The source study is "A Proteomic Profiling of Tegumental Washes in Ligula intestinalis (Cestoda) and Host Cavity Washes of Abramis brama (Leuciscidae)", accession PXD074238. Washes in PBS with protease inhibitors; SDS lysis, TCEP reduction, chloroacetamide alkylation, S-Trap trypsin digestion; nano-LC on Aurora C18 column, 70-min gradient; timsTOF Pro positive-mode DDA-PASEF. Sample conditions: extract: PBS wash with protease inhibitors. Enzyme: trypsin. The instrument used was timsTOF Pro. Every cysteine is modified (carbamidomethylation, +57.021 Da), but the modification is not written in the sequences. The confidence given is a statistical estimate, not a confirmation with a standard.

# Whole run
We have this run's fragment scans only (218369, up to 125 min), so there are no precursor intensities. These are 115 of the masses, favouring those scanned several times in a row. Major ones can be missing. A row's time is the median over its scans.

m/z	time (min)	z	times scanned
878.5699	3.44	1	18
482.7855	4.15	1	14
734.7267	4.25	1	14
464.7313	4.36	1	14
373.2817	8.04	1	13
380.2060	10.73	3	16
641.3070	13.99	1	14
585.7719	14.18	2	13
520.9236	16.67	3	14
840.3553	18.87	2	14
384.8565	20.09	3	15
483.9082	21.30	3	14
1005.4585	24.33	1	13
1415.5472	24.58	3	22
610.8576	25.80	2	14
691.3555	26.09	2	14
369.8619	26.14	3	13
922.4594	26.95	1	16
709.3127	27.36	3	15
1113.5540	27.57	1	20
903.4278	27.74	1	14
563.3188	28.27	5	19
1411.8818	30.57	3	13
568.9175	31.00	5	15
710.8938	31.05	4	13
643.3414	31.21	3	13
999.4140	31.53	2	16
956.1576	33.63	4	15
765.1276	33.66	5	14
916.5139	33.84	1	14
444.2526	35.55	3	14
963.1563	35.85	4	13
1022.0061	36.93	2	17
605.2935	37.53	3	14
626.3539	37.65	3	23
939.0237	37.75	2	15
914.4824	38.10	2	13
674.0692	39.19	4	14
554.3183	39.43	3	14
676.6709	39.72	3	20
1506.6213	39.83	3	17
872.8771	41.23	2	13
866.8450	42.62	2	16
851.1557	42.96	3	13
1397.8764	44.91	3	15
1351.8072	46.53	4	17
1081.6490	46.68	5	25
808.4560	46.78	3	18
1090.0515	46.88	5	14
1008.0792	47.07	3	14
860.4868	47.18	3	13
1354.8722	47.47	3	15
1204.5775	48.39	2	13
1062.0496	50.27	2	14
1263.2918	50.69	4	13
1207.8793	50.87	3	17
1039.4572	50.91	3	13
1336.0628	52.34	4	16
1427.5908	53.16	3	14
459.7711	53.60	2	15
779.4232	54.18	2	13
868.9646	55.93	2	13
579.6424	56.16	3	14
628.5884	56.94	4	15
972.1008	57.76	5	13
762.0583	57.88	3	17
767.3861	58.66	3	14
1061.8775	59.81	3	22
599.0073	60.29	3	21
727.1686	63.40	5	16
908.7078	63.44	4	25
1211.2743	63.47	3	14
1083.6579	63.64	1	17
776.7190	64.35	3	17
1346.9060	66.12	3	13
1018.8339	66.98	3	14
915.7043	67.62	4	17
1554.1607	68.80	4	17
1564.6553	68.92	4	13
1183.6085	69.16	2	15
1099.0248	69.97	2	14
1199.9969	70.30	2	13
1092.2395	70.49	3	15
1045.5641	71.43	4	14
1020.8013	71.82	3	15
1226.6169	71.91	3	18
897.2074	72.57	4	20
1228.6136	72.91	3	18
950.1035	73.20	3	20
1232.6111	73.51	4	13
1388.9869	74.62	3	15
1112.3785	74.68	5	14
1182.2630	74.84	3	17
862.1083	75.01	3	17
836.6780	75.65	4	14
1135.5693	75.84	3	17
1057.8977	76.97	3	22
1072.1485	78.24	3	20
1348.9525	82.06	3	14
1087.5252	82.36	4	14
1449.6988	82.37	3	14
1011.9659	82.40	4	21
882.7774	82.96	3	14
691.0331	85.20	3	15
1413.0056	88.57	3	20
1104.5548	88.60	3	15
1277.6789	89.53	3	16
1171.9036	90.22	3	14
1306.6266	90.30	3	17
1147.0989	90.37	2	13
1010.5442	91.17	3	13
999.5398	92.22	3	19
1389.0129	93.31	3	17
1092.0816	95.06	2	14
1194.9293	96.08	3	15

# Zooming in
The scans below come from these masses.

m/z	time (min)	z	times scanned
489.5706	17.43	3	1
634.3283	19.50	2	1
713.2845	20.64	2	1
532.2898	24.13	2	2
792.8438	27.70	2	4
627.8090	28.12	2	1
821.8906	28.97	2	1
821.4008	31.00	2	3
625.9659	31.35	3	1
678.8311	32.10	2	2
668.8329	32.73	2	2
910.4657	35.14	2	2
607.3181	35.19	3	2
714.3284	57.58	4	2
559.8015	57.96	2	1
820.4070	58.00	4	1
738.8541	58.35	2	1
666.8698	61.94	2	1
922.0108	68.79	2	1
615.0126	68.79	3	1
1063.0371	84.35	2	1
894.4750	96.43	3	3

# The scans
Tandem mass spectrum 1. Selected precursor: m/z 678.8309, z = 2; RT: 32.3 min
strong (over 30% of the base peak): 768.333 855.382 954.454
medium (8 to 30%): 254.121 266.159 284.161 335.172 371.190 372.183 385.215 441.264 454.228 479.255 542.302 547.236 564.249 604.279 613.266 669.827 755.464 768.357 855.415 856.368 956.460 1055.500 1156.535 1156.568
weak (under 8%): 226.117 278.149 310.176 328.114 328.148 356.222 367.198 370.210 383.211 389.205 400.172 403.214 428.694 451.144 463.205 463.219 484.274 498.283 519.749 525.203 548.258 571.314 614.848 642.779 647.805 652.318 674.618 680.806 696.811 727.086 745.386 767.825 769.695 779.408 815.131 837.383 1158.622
Proposed peptide: ISTTVSGFTCQR
Confidence: 0.99
Runners-up: none close
Fragment matches:
m/z 463.205: y3 +CQR
m/z 564.249: y4 +T
m/z 768.357: y6 +GF
m/z 855.382: y7 +S
m/z 954.454: y8 +V
m/z 1055.500: y9 +T
m/z 1156.535: y10 +T
m/z 403.214: b4
m/z 547.236: y4-NH3
m/z 837.383: y7-H2O
m/z 284.161: b3-H2O
m/z 385.215: b4-H2O
m/z 484.274: b5-H2O
m/z 571.314: b6-H2O
m/z 669.827: precursor-H2O²⁺
m/z 389.205: int STTV

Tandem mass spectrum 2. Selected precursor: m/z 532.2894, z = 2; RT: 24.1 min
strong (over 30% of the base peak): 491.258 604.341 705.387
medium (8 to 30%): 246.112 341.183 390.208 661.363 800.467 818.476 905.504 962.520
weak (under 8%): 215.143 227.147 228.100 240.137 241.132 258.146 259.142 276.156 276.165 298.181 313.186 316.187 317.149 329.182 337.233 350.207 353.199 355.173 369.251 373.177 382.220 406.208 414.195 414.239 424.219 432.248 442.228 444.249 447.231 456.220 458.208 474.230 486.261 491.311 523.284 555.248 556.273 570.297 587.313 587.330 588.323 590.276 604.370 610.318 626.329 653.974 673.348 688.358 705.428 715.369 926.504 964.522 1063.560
Proposed peptide: TGSLTITNTR
Confidence: 0.99
Runners-up: none close
Fragment matches:
m/z 276.165: y2 +TR
m/z 390.208: y3 +N
m/z 491.258: y4 +T
m/z 604.341: y5 +I
m/z 705.387: y6 +T
m/z 353.199: y6²⁺
m/z 818.476: y7 +L
m/z 905.504: y8 +S
m/z 962.520: y9 +G
m/z 246.112: b3 +TGS
m/z 259.142: y2-NH3
m/z 373.177: y3-NH3
m/z 474.230: y4-NH3
m/z 587.313: y5-NH3
m/z 688.358: y6-NH3
m/z 800.467: y7-H2O
m/z 444.249: y8-H2O²⁺
m/z 228.100: b3-H2O
m/z 341.183: b4-H2O
m/z 442.228: b5-H2O
m/z 523.284: precursor-H2O²⁺
m/z 258.146: int GSL
m/z 316.187: int TIT
m/z 329.182: int ITN

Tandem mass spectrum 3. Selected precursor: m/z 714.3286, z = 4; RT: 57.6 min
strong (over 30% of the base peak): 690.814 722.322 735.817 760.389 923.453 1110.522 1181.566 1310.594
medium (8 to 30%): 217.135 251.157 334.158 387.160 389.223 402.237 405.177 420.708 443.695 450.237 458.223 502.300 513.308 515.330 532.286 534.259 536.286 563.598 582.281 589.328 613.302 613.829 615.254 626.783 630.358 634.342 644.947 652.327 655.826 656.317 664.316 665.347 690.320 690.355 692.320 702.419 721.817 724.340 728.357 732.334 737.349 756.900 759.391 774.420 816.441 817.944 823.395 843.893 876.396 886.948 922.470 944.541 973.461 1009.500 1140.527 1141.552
Proposed peptide: HLSEYTHIEAECPFMSYEDLLNR
Confidence: 0.90
Runners-up: none close
Fragment matches:
m/z 515.330: y4
m/z 630.358: y5 +D
m/z 759.391: y6 +E
m/z 922.470: y7 +Y
m/z 1009.500: y8 +S
m/z 1140.527: y9 +M
m/z 1110.522: b9
m/z 1181.566: b10 +A
m/z 1310.594: b11 +E
m/z 735.817: b12²⁺ +C
m/z 644.947: b16³⁺
m/z 582.281: b10-H2O²⁺

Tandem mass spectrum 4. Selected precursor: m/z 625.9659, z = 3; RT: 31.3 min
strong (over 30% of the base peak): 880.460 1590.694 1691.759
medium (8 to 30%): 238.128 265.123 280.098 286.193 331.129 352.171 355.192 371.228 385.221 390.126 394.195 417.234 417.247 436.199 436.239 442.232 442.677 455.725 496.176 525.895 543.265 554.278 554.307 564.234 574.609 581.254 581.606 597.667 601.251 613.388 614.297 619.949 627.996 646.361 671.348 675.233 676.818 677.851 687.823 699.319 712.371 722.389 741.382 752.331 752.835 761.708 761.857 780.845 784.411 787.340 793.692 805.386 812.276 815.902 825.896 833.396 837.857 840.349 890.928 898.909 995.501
Proposed peptide: ALTSETYDDPTQHLER
Confidence: 0.95
Runners-up: none close
Fragment matches:
m/z 417.247: y3 +LER
m/z 554.307: y4 +H
m/z 880.460: y7 +PTQ
m/z 995.501: y8 +D
m/z 687.823: y11²⁺ +TYD
m/z 752.331: y12²⁺ +E
m/z 1590.694: y13 +S
m/z 1691.759: y14 +T
m/z 787.340: y13-NH3²⁺
m/z 837.857: y14-NH3²⁺
m/z 355.192: b4-H2O
m/z 619.949: precursor-H2O³⁺
m/z 752.835: y12²⁺ iso1

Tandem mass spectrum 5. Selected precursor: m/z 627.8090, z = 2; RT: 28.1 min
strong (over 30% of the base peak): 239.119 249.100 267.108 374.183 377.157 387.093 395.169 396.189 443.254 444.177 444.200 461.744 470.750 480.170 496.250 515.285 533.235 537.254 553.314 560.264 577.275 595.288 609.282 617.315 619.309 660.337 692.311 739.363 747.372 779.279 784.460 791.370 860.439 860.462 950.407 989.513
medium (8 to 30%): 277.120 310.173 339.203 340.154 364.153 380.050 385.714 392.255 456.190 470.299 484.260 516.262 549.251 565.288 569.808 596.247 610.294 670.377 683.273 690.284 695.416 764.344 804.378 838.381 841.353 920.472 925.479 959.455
Proposed peptide: EHQISPGDFPK
Confidence: 0.50
Runners-up: none close
Fragment matches:
m/z 660.337: y6
m/z 747.372: y7 +S
m/z 374.183: y7²⁺
m/z 860.462: y8 +I
m/z 267.108: b2 +EH
m/z 395.169: b3 +Q
m/z 595.288: b5 +IS
m/z 249.100: b2-H2O
m/z 377.157: b3-H2O
m/z 577.275: b5-H2O

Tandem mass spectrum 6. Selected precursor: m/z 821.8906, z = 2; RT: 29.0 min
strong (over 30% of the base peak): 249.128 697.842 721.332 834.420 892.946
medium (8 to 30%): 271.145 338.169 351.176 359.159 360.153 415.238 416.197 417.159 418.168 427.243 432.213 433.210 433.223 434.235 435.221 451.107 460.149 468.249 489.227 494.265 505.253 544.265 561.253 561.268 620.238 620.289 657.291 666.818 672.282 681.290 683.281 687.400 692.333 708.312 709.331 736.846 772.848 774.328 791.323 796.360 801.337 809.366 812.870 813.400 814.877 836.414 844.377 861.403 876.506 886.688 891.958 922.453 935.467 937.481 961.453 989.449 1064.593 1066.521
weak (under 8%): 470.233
Proposed peptide: TFTTQETITN(deam)AESAK
Confidence: 0.75
Runners-up: none close
Fragment matches:
m/z 505.253: y5
m/z 620.289: y6 +N(deam)
m/z 721.332: y7 +T
m/z 834.420: y8 +I
m/z 935.467: y9 +T
m/z 697.842: y13²⁺
m/z 249.128: b2 +TF
m/z 708.312: b6
m/z 809.366: b7 +T
m/z 922.453: b8 +I
m/z 433.210: b4-H2O
m/z 561.268: b5-H2O
m/z 417.159: int TN(deam)AE

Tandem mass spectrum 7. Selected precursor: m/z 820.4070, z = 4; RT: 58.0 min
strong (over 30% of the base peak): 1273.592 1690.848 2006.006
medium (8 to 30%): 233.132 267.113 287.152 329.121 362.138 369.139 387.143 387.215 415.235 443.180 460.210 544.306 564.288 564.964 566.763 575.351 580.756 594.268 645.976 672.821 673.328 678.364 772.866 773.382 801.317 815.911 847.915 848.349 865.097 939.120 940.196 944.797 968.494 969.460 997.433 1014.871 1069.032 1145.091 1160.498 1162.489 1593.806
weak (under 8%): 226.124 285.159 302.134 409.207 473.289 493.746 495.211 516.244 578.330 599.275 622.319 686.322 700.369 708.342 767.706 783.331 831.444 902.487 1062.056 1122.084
Proposed peptide: SPEEGAETPVYLAMLPEGAKEPHGQLVWDK
Confidence: 0.90
Runners-up: none close
Fragment matches:
m/z 1593.806: y14
m/z 1690.848: y15 +P
m/z 564.288: y15³⁺
m/z 902.487: y16²⁺ +L
m/z 2006.006: y18 +AM
m/z 443.180: b4
m/z 801.317: b8
m/z 997.433: b10 +PV
m/z 1160.498: b11 +Y
m/z 1273.592: b12 +L
m/z 783.331: b8-H2O
m/z 815.911: precursor-H2O⁴⁺
m/z 302.134: int AET

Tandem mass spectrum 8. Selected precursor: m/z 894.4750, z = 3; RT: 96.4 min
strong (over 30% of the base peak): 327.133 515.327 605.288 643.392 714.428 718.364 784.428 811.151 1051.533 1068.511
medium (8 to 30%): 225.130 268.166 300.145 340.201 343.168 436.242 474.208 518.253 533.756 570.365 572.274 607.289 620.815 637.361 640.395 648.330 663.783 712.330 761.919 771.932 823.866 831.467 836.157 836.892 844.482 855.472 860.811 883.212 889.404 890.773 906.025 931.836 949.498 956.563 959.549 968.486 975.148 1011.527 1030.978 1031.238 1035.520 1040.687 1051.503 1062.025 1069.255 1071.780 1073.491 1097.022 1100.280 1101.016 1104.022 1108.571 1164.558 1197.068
Proposed peptide: none found

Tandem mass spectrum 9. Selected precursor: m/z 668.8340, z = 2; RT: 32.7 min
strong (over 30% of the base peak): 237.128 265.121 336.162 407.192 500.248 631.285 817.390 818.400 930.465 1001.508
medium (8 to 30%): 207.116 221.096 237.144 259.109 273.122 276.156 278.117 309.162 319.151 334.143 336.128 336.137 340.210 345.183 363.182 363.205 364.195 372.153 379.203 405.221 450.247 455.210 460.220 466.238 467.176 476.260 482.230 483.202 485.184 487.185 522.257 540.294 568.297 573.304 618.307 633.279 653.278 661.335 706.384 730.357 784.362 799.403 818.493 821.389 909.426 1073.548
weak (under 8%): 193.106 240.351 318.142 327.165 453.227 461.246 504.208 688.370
Proposed peptide: TYAALSVMHSEK
Confidence: 0.99
Runners-up: none close
Fragment matches:
m/z 276.156: y2 +EK
m/z 363.182: y3 +S
m/z 500.248: y4 +H
m/z 631.285: y5 +M
m/z 730.357: y6 +V
m/z 817.390: y7 +S
m/z 930.465: y8 +L
m/z 1001.508: y9 +A
m/z 618.307: y11²⁺ +YA
m/z 265.121: b2 +TY
m/z 336.162: b3 +A
m/z 407.192: b4 +A
m/z 706.384: b7 +LSV
m/z 345.183: y3-H2O
m/z 482.230: y4-H2O
m/z 318.142: b3-H2O
m/z 688.370: b7-H2O
m/z 522.257: b10-H2O²⁺
m/z 237.128: a2
m/z 455.210: int SVMH
m/z 485.184: int MHSE

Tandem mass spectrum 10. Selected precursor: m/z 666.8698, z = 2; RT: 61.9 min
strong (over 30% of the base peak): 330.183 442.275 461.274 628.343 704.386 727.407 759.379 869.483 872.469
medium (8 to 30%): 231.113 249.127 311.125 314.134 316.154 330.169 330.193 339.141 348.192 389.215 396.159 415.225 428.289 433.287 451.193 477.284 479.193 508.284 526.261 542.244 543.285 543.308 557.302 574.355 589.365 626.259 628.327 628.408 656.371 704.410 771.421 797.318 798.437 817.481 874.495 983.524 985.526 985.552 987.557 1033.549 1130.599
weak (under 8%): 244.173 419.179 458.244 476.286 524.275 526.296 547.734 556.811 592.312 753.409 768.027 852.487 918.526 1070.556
Proposed peptide: FTVLLMAN(deam)GPLR
Confidence: 0.99
Runners-up: none close
Fragment matches:
m/z 442.275: y4
m/z 557.302: y5 +N(deam)
m/z 628.343: y6 +A
m/z 759.379: y7 +M
m/z 872.469: y8 +L
m/z 985.552: y9 +L
m/z 249.127: b2 +FT
m/z 348.192: b3 +V
m/z 461.274: b4 +L
m/z 574.355: b5 +L
m/z 231.113: b2-H2O
m/z 330.183: b3-H2O

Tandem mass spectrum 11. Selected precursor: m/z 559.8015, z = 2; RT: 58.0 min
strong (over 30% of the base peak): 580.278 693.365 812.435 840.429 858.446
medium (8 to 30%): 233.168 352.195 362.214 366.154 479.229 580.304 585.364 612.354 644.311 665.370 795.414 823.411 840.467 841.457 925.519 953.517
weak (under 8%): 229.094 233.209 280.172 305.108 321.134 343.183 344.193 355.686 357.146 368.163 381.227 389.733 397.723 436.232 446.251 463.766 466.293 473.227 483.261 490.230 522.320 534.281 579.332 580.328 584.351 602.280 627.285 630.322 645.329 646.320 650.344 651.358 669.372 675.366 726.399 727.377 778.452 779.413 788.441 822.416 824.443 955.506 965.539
Proposed peptide: FLTLHGGNLF
Confidence: 0.99
Runners-up: none close
Fragment matches:
m/z 644.311: y6
m/z 858.446: y8 +TL
m/z 362.214: b3 +FLT
m/z 612.354: b5 +LH
m/z 669.372: b6 +G
m/z 726.399: b7 +G
m/z 840.429: b8 +N
m/z 953.517: b9 +L
m/z 490.230: y5-NH3
m/z 627.285: y6-NH3
m/z 344.193: b3-H2O
m/z 651.358: b6-H2O
m/z 822.416: b8-H2O
m/z 823.411: b8-NH3
m/z 233.168: a2
m/z 584.351: a5
m/z 925.519: a9
m/z 229.094: int GGN
m/z 352.195: int TLH
m/z 366.154: int HGGN

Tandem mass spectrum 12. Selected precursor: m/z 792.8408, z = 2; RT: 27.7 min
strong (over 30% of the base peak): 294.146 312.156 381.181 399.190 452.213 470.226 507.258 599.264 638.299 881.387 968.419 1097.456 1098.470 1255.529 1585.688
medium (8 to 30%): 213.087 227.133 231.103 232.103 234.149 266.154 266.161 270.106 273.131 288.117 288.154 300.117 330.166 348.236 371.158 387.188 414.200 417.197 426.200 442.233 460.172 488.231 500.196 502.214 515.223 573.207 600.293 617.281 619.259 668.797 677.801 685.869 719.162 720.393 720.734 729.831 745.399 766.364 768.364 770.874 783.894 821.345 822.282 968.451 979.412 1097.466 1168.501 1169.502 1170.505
Proposed peptide: ETVSAESDQMCLSK
Confidence: 0.99
Runners-up: none close
Fragment matches:
m/z 234.149: y2 +SK
m/z 507.258: y4 +CL
m/z 638.299: y5 +M
m/z 766.364: y6 +Q
m/z 881.387: y7 +D
m/z 968.419: y8 +S
m/z 1097.456: y9 +E
m/z 1168.501: y10 +A
m/z 1255.529: y11 +S
m/z 677.801: y12²⁺ +V
m/z 330.166: b3 +ETV
m/z 417.197: b4 +S
m/z 488.231: b5 +A
m/z 617.281: b6 +E
m/z 619.259: y11-H2O²⁺
m/z 668.797: y12-H2O²⁺
m/z 213.087: b2-H2O
m/z 312.156: b3-H2O
m/z 399.190: b4-H2O
m/z 470.226: b5-H2O
m/z 599.264: b6-H2O
m/z 270.106: int SAE-H2O
m/z 288.117: int SAE
m/z 288.154: int TVS
m/z 387.188: int VSAE

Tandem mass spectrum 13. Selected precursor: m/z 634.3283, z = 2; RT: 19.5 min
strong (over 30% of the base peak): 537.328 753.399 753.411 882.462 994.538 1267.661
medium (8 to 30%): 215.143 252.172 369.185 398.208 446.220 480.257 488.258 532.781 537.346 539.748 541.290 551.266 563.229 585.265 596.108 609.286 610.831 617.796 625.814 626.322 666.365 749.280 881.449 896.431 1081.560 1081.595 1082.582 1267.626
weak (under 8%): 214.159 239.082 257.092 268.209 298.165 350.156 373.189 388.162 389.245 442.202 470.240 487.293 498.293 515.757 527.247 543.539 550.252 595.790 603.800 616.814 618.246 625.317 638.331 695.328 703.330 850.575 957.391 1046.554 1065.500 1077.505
Proposed peptide: WSLQSEPHKR
Confidence: 0.99
Runners-up: none close
Fragment matches:
m/z 537.328: y4
m/z 666.365: y5 +E
m/z 753.399: y6 +S
m/z 881.449: y7 +Q
m/z 994.538: y8 +L
m/z 1081.560: y9 +S
m/z 541.290: y9²⁺
m/z 532.781: y9-NH3²⁺
m/z 369.185: b3-H2O
m/z 585.265: b5-NH3
m/z 625.317: precursor-H2O²⁺
m/z 625.814: precursor-NH3²⁺

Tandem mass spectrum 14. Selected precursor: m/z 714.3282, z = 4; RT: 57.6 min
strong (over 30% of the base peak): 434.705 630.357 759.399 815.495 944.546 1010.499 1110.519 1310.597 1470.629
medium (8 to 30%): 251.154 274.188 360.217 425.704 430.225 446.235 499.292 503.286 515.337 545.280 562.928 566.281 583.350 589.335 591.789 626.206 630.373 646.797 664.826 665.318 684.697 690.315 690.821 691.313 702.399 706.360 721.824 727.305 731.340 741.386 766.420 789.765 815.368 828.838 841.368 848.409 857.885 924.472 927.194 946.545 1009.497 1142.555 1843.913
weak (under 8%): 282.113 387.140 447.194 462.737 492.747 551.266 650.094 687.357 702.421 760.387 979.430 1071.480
The same precursor as scan 3 and at about the same time. Recurring here: scan 3's b9, b11, y4, y5, y6 and y8.
Proposed peptide: HLSEYTHIEAECPFMSYEDLLNR
Confidence: 0.99
Runners-up: none close
Fragment matches:
m/z 515.337: y4
m/z 630.357: y5 +D
m/z 759.399: y6 +E
m/z 1009.497: y8 +SY
m/z 251.154: b2 +HL
m/z 731.340: b6
m/z 434.705: b7²⁺ +H
m/z 1110.519: b9 +IE
m/z 1310.597: b11 +AE
m/z 1470.629: b12 +C
m/z 857.885: b14²⁺ +PF
m/z 741.386: y6-H2O
m/z 425.704: b7-H2O²⁺
m/z 646.797: b11-H2O²⁺

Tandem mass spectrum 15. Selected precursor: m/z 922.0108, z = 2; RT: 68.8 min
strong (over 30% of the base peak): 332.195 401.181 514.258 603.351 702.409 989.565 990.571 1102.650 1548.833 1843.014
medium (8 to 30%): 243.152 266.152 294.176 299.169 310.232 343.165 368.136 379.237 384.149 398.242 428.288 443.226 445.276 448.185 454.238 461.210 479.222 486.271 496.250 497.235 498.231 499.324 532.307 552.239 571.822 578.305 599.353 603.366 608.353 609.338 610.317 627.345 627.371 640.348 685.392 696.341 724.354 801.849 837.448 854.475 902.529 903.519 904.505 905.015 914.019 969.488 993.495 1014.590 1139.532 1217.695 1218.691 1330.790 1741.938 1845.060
Proposed peptide: TQGNIINLSSLVASIGQK
Confidence: 0.95
Runners-up: none close
Fragment matches:
m/z 332.195: y3 +GQK
m/z 445.276: y4 +I
m/z 532.307: y5 +S
m/z 603.351: y6 +A
m/z 702.409: y7 +V
m/z 902.529: y9 +SL
m/z 989.565: y10 +S
m/z 1102.650: y11 +L
m/z 401.181: b4
m/z 514.258: b5 +I
m/z 627.345: b6 +I
m/z 854.475: b8 +NL
m/z 685.392: y7-NH3
m/z 486.271: y10-H2O²⁺
m/z 384.149: b4-NH3
m/z 496.250: b5-H2O
m/z 497.235: b5-NH3
m/z 609.338: b6-H2O
m/z 610.317: b6-NH3
m/z 724.354: b7-NH3
m/z 837.448: b8-NH3
m/z 599.353: a6
m/z 299.169: int IGQ
m/z 398.242: int GNII

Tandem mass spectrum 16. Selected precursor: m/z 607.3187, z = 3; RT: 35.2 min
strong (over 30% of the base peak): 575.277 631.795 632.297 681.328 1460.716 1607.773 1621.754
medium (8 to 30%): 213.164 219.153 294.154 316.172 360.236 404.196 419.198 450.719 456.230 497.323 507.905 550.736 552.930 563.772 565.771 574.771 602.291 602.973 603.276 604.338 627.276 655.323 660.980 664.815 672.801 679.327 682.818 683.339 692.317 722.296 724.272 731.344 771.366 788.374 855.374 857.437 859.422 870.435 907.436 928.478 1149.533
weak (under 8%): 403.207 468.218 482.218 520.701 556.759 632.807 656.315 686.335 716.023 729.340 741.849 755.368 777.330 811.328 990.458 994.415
Proposed peptide: IVFVVGGPGSGKGTQCEK
Confidence: 0.90
Runners-up: none close
Fragment matches:
m/z 907.436: y8
m/z 574.771: y11²⁺ +PGS
m/z 603.276: y12²⁺ +G
m/z 631.795: y13²⁺ +G
m/z 681.328: y14²⁺ +V
m/z 1460.716: y15 +V
m/z 1607.773: y16 +F
m/z 213.164: b2 +IV
m/z 565.771: y11-H2O²⁺
m/z 575.277: y11²⁺ iso1
m/z 632.297: y13²⁺ iso1

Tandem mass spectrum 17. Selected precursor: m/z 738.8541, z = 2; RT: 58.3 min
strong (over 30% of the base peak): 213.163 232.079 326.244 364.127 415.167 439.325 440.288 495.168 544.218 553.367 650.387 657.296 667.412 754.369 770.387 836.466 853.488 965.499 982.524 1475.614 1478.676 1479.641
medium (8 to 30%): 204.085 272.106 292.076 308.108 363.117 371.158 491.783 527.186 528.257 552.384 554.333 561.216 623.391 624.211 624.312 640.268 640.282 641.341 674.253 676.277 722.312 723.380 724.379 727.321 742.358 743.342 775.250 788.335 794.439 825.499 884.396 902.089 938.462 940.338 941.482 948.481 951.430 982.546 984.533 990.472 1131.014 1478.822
Proposed peptide: VIILNNWEMCAN
Confidence: 0.99
Runners-up: none close
Fragment matches:
m/z 364.127: y3 +CAN
m/z 495.168: y4 +M
m/z 624.211: y5 +E
m/z 213.163: b2 +VI
m/z 326.244: b3 +I
m/z 439.325: b4 +L
m/z 553.367: b5 +N
m/z 667.412: b6 +N
m/z 853.488: b7 +W
m/z 982.546: b8 +E
m/z 650.387: b6-NH3
m/z 836.466: b7-NH3
m/z 965.499: b8-NH3
m/z 825.499: a7
m/z 363.117: int MCA
m/z 528.257: int LNNW
m/z 544.218: int NNWE

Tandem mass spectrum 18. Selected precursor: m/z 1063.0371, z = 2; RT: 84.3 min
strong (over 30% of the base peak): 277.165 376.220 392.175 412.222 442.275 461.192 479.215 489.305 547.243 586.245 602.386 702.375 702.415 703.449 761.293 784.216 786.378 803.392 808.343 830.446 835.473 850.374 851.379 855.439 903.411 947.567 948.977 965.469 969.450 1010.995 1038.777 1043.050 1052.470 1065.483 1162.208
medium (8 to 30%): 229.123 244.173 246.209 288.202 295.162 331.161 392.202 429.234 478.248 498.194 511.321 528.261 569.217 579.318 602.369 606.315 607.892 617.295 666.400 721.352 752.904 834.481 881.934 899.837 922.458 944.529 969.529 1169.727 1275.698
Proposed peptide: unidentified

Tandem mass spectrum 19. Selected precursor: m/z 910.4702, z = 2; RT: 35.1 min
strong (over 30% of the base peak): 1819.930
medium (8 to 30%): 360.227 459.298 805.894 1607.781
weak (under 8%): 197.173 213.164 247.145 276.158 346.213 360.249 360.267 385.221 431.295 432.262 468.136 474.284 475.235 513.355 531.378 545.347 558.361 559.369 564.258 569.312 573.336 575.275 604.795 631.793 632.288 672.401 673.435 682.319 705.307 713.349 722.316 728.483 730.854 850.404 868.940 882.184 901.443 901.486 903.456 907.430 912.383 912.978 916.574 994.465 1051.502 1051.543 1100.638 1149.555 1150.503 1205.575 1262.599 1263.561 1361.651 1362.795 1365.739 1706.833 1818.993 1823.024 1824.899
The same neutral mass as scan 16, at another charge and at about the same time. Shared peaks include that scan's b2, y8, y13²⁺ and y16.
Proposed peptide: IVFVVGGPGSGKGTQCEK
Confidence: 0.99
Runners-up: none close
Fragment matches:
m/z 276.158: y2 +EK
m/z 722.316: y6
m/z 850.404: y7 +K
m/z 907.430: y8 +G
m/z 994.465: y9 +S
m/z 1051.502: y10 +G
m/z 1205.575: y12 +GP
m/z 1262.599: y13 +G
m/z 631.793: y13²⁺
m/z 1361.651: y14 +V
m/z 730.854: y15²⁺ +V
m/z 1607.781: y16 +F
m/z 1706.833: y17 +V
m/z 213.164: b2 +IV
m/z 360.227: b3 +F
m/z 459.298: b4 +V
m/z 558.361: b5 +V
m/z 672.401: b7 +GG
m/z 1819.930: precursor
m/z 346.213: int VFV

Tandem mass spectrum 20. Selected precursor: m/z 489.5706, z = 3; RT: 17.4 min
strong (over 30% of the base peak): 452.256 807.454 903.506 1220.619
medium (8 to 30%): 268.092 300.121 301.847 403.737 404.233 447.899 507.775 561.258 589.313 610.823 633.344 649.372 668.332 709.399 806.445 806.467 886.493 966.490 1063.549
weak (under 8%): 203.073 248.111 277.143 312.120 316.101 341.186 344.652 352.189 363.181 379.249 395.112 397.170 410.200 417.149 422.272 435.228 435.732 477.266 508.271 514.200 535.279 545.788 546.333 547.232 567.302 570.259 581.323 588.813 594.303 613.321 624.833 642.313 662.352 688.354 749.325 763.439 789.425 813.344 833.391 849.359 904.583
Proposed peptide: MDSTEPPYSQK(me)R(me)
Confidence: 0.85
Runners-up: none close
Fragment matches:
m/z 546.333: y4
m/z 709.399: y5 +Y
m/z 806.445: y6 +P
m/z 403.737: y6²⁺
m/z 903.506: y7 +P
m/z 452.256: y7²⁺
m/z 567.302: y9²⁺ +TE
m/z 1220.619: y10 +S
m/z 610.823: y10²⁺
m/z 668.332: y11²⁺ +D
m/z 789.425: y6-NH3
m/z 886.493: y7-NH3
m/z 507.775: y8-H2O²⁺
m/z 508.271: y8-NH3²⁺
m/z 316.101: b3-H2O
m/z 417.149: b4-H2O

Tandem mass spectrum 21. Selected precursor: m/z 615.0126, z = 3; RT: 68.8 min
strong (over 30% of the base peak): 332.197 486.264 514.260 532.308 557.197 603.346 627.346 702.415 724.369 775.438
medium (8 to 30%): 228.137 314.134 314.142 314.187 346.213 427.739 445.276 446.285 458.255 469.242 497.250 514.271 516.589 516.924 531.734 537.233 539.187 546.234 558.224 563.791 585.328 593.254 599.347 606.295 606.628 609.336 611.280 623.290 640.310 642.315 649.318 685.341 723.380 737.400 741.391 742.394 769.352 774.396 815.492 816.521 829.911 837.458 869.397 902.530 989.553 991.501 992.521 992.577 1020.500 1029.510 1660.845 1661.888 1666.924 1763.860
The same neutral mass as scan 15, in a different charge state and at about the same time. Recurring here: scan 15's b6, y3, y4, y5, y6, y7, y9 and y10.
Proposed peptide: TQGNIINLSSLVASIGQK
Confidence: 0.99
Runners-up: none close
Fragment matches:
m/z 332.197: y3 +GQK
m/z 445.276: y4 +I
m/z 532.308: y5 +S
m/z 603.346: y6 +A
m/z 702.415: y7 +V
m/z 815.492: y8 +L
m/z 902.530: y9 +S
m/z 989.553: y10 +S
m/z 514.260: b5
m/z 627.346: b6 +I
m/z 741.391: b7 +N
m/z 723.380: b7-H2O
m/z 724.369: b7-NH3
m/z 486.264: a5
m/z 599.347: a6
m/z 609.336: precursor-NH3³⁺

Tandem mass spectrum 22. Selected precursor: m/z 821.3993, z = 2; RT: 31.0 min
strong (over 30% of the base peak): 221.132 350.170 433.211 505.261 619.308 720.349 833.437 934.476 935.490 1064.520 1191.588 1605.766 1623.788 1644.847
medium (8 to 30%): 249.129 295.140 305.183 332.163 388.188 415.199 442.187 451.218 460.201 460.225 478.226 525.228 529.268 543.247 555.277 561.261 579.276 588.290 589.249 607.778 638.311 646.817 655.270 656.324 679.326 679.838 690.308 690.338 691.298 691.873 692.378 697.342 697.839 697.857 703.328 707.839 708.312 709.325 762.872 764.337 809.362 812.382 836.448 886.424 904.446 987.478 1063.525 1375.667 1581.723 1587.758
Proposed peptide: TFTTQETITNAESAK
Confidence: 0.99
Runners-up: none close
Fragment matches:
m/z 305.183: y3 +SAK
m/z 505.261: y5 +AE
m/z 619.308: y6 +N
m/z 720.349: y7 +T
m/z 833.437: y8 +I
m/z 934.476: y9 +T
m/z 1063.525: y10 +E
m/z 1191.588: y11 +Q
m/z 646.817: y12²⁺ +T
m/z 697.342: y13²⁺ +T
m/z 350.170: b3 +TFT
m/z 451.218: b4 +T
m/z 579.276: b5 +Q
m/z 708.312: b6 +E
m/z 809.362: b7 +T
m/z 703.328: y7-NH3
m/z 638.311: y12-NH3²⁺
m/z 1375.667: y13-H2O
m/z 332.163: b3-H2O
m/z 433.211: b4-H2O
m/z 561.261: b5-H2O
m/z 690.308: b6-H2O
m/z 691.298: b6-NH3
m/z 904.446: b8-H2O
m/z 221.132: a2
m/z 812.382: precursor-H2O²⁺
m/z 460.201: int TTQE
m/z 478.226: int FTTQ
m/z 697.839: y13²⁺ iso1

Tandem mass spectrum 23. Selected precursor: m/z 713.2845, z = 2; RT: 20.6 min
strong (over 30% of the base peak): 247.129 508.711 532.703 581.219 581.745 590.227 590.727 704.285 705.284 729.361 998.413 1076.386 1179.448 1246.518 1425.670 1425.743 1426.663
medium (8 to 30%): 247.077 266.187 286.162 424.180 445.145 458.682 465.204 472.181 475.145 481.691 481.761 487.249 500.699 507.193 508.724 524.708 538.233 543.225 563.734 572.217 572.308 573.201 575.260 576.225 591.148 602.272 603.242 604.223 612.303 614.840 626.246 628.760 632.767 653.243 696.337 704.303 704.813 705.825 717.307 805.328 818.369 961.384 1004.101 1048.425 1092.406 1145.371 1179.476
Proposed peptide: DKKDDDEDMSLD
Confidence: 0.99
Runners-up: none close
Fragment matches:
m/z 247.129: y2 +LD
m/z 465.204: y4 +MS
m/z 487.249: b4
m/z 602.272: b5 +D
m/z 717.307: b6 +D
m/z 961.384: b8 +ED
m/z 1092.406: b9 +M
m/z 1179.448: b10 +S
m/z 590.227: b10²⁺
m/z 472.181: b8-H2O²⁺
m/z 581.219: b10-H2O²⁺
m/z 704.285: precursor-H2O²⁺

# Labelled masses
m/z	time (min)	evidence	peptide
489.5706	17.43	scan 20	MDSTEPPYSQK(me)R(me)
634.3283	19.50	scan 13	WSLQSEPHKR
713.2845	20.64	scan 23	DKKDDDEDMSLD
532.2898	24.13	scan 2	TGSLTITNTR
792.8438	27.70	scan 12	ETVSAESDQMCLSK
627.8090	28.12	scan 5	EHQISPGDFPK (uncertain)
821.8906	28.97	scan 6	TFTTQETITN(deam)AESAK (uncertain)
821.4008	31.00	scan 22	TFTTQETITNAESAK
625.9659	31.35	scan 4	ALTSETYDDPTQHLER
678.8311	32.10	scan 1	ISTTVSGFTCQR
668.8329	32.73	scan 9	TYAALSVMHSEK
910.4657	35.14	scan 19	IVFVVGGPGSGKGTQCEK
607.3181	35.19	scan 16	IVFVVGGPGSGKGTQCEK
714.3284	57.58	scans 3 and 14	HLSEYTHIEAECPFMSYEDLLNR
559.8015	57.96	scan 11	FLTLHGGNLF
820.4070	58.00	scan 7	SPEEGAETPVYLAMLPEGAKEPHGQLVWDK
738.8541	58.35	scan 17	VIILNNWEMCAN
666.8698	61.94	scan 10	FTVLLMAN(deam)GPLR
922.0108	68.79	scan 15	TQGNIINLSSLVASIGQK
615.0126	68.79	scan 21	TQGNIINLSSLVASIGQK
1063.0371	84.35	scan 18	no label
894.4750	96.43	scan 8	no label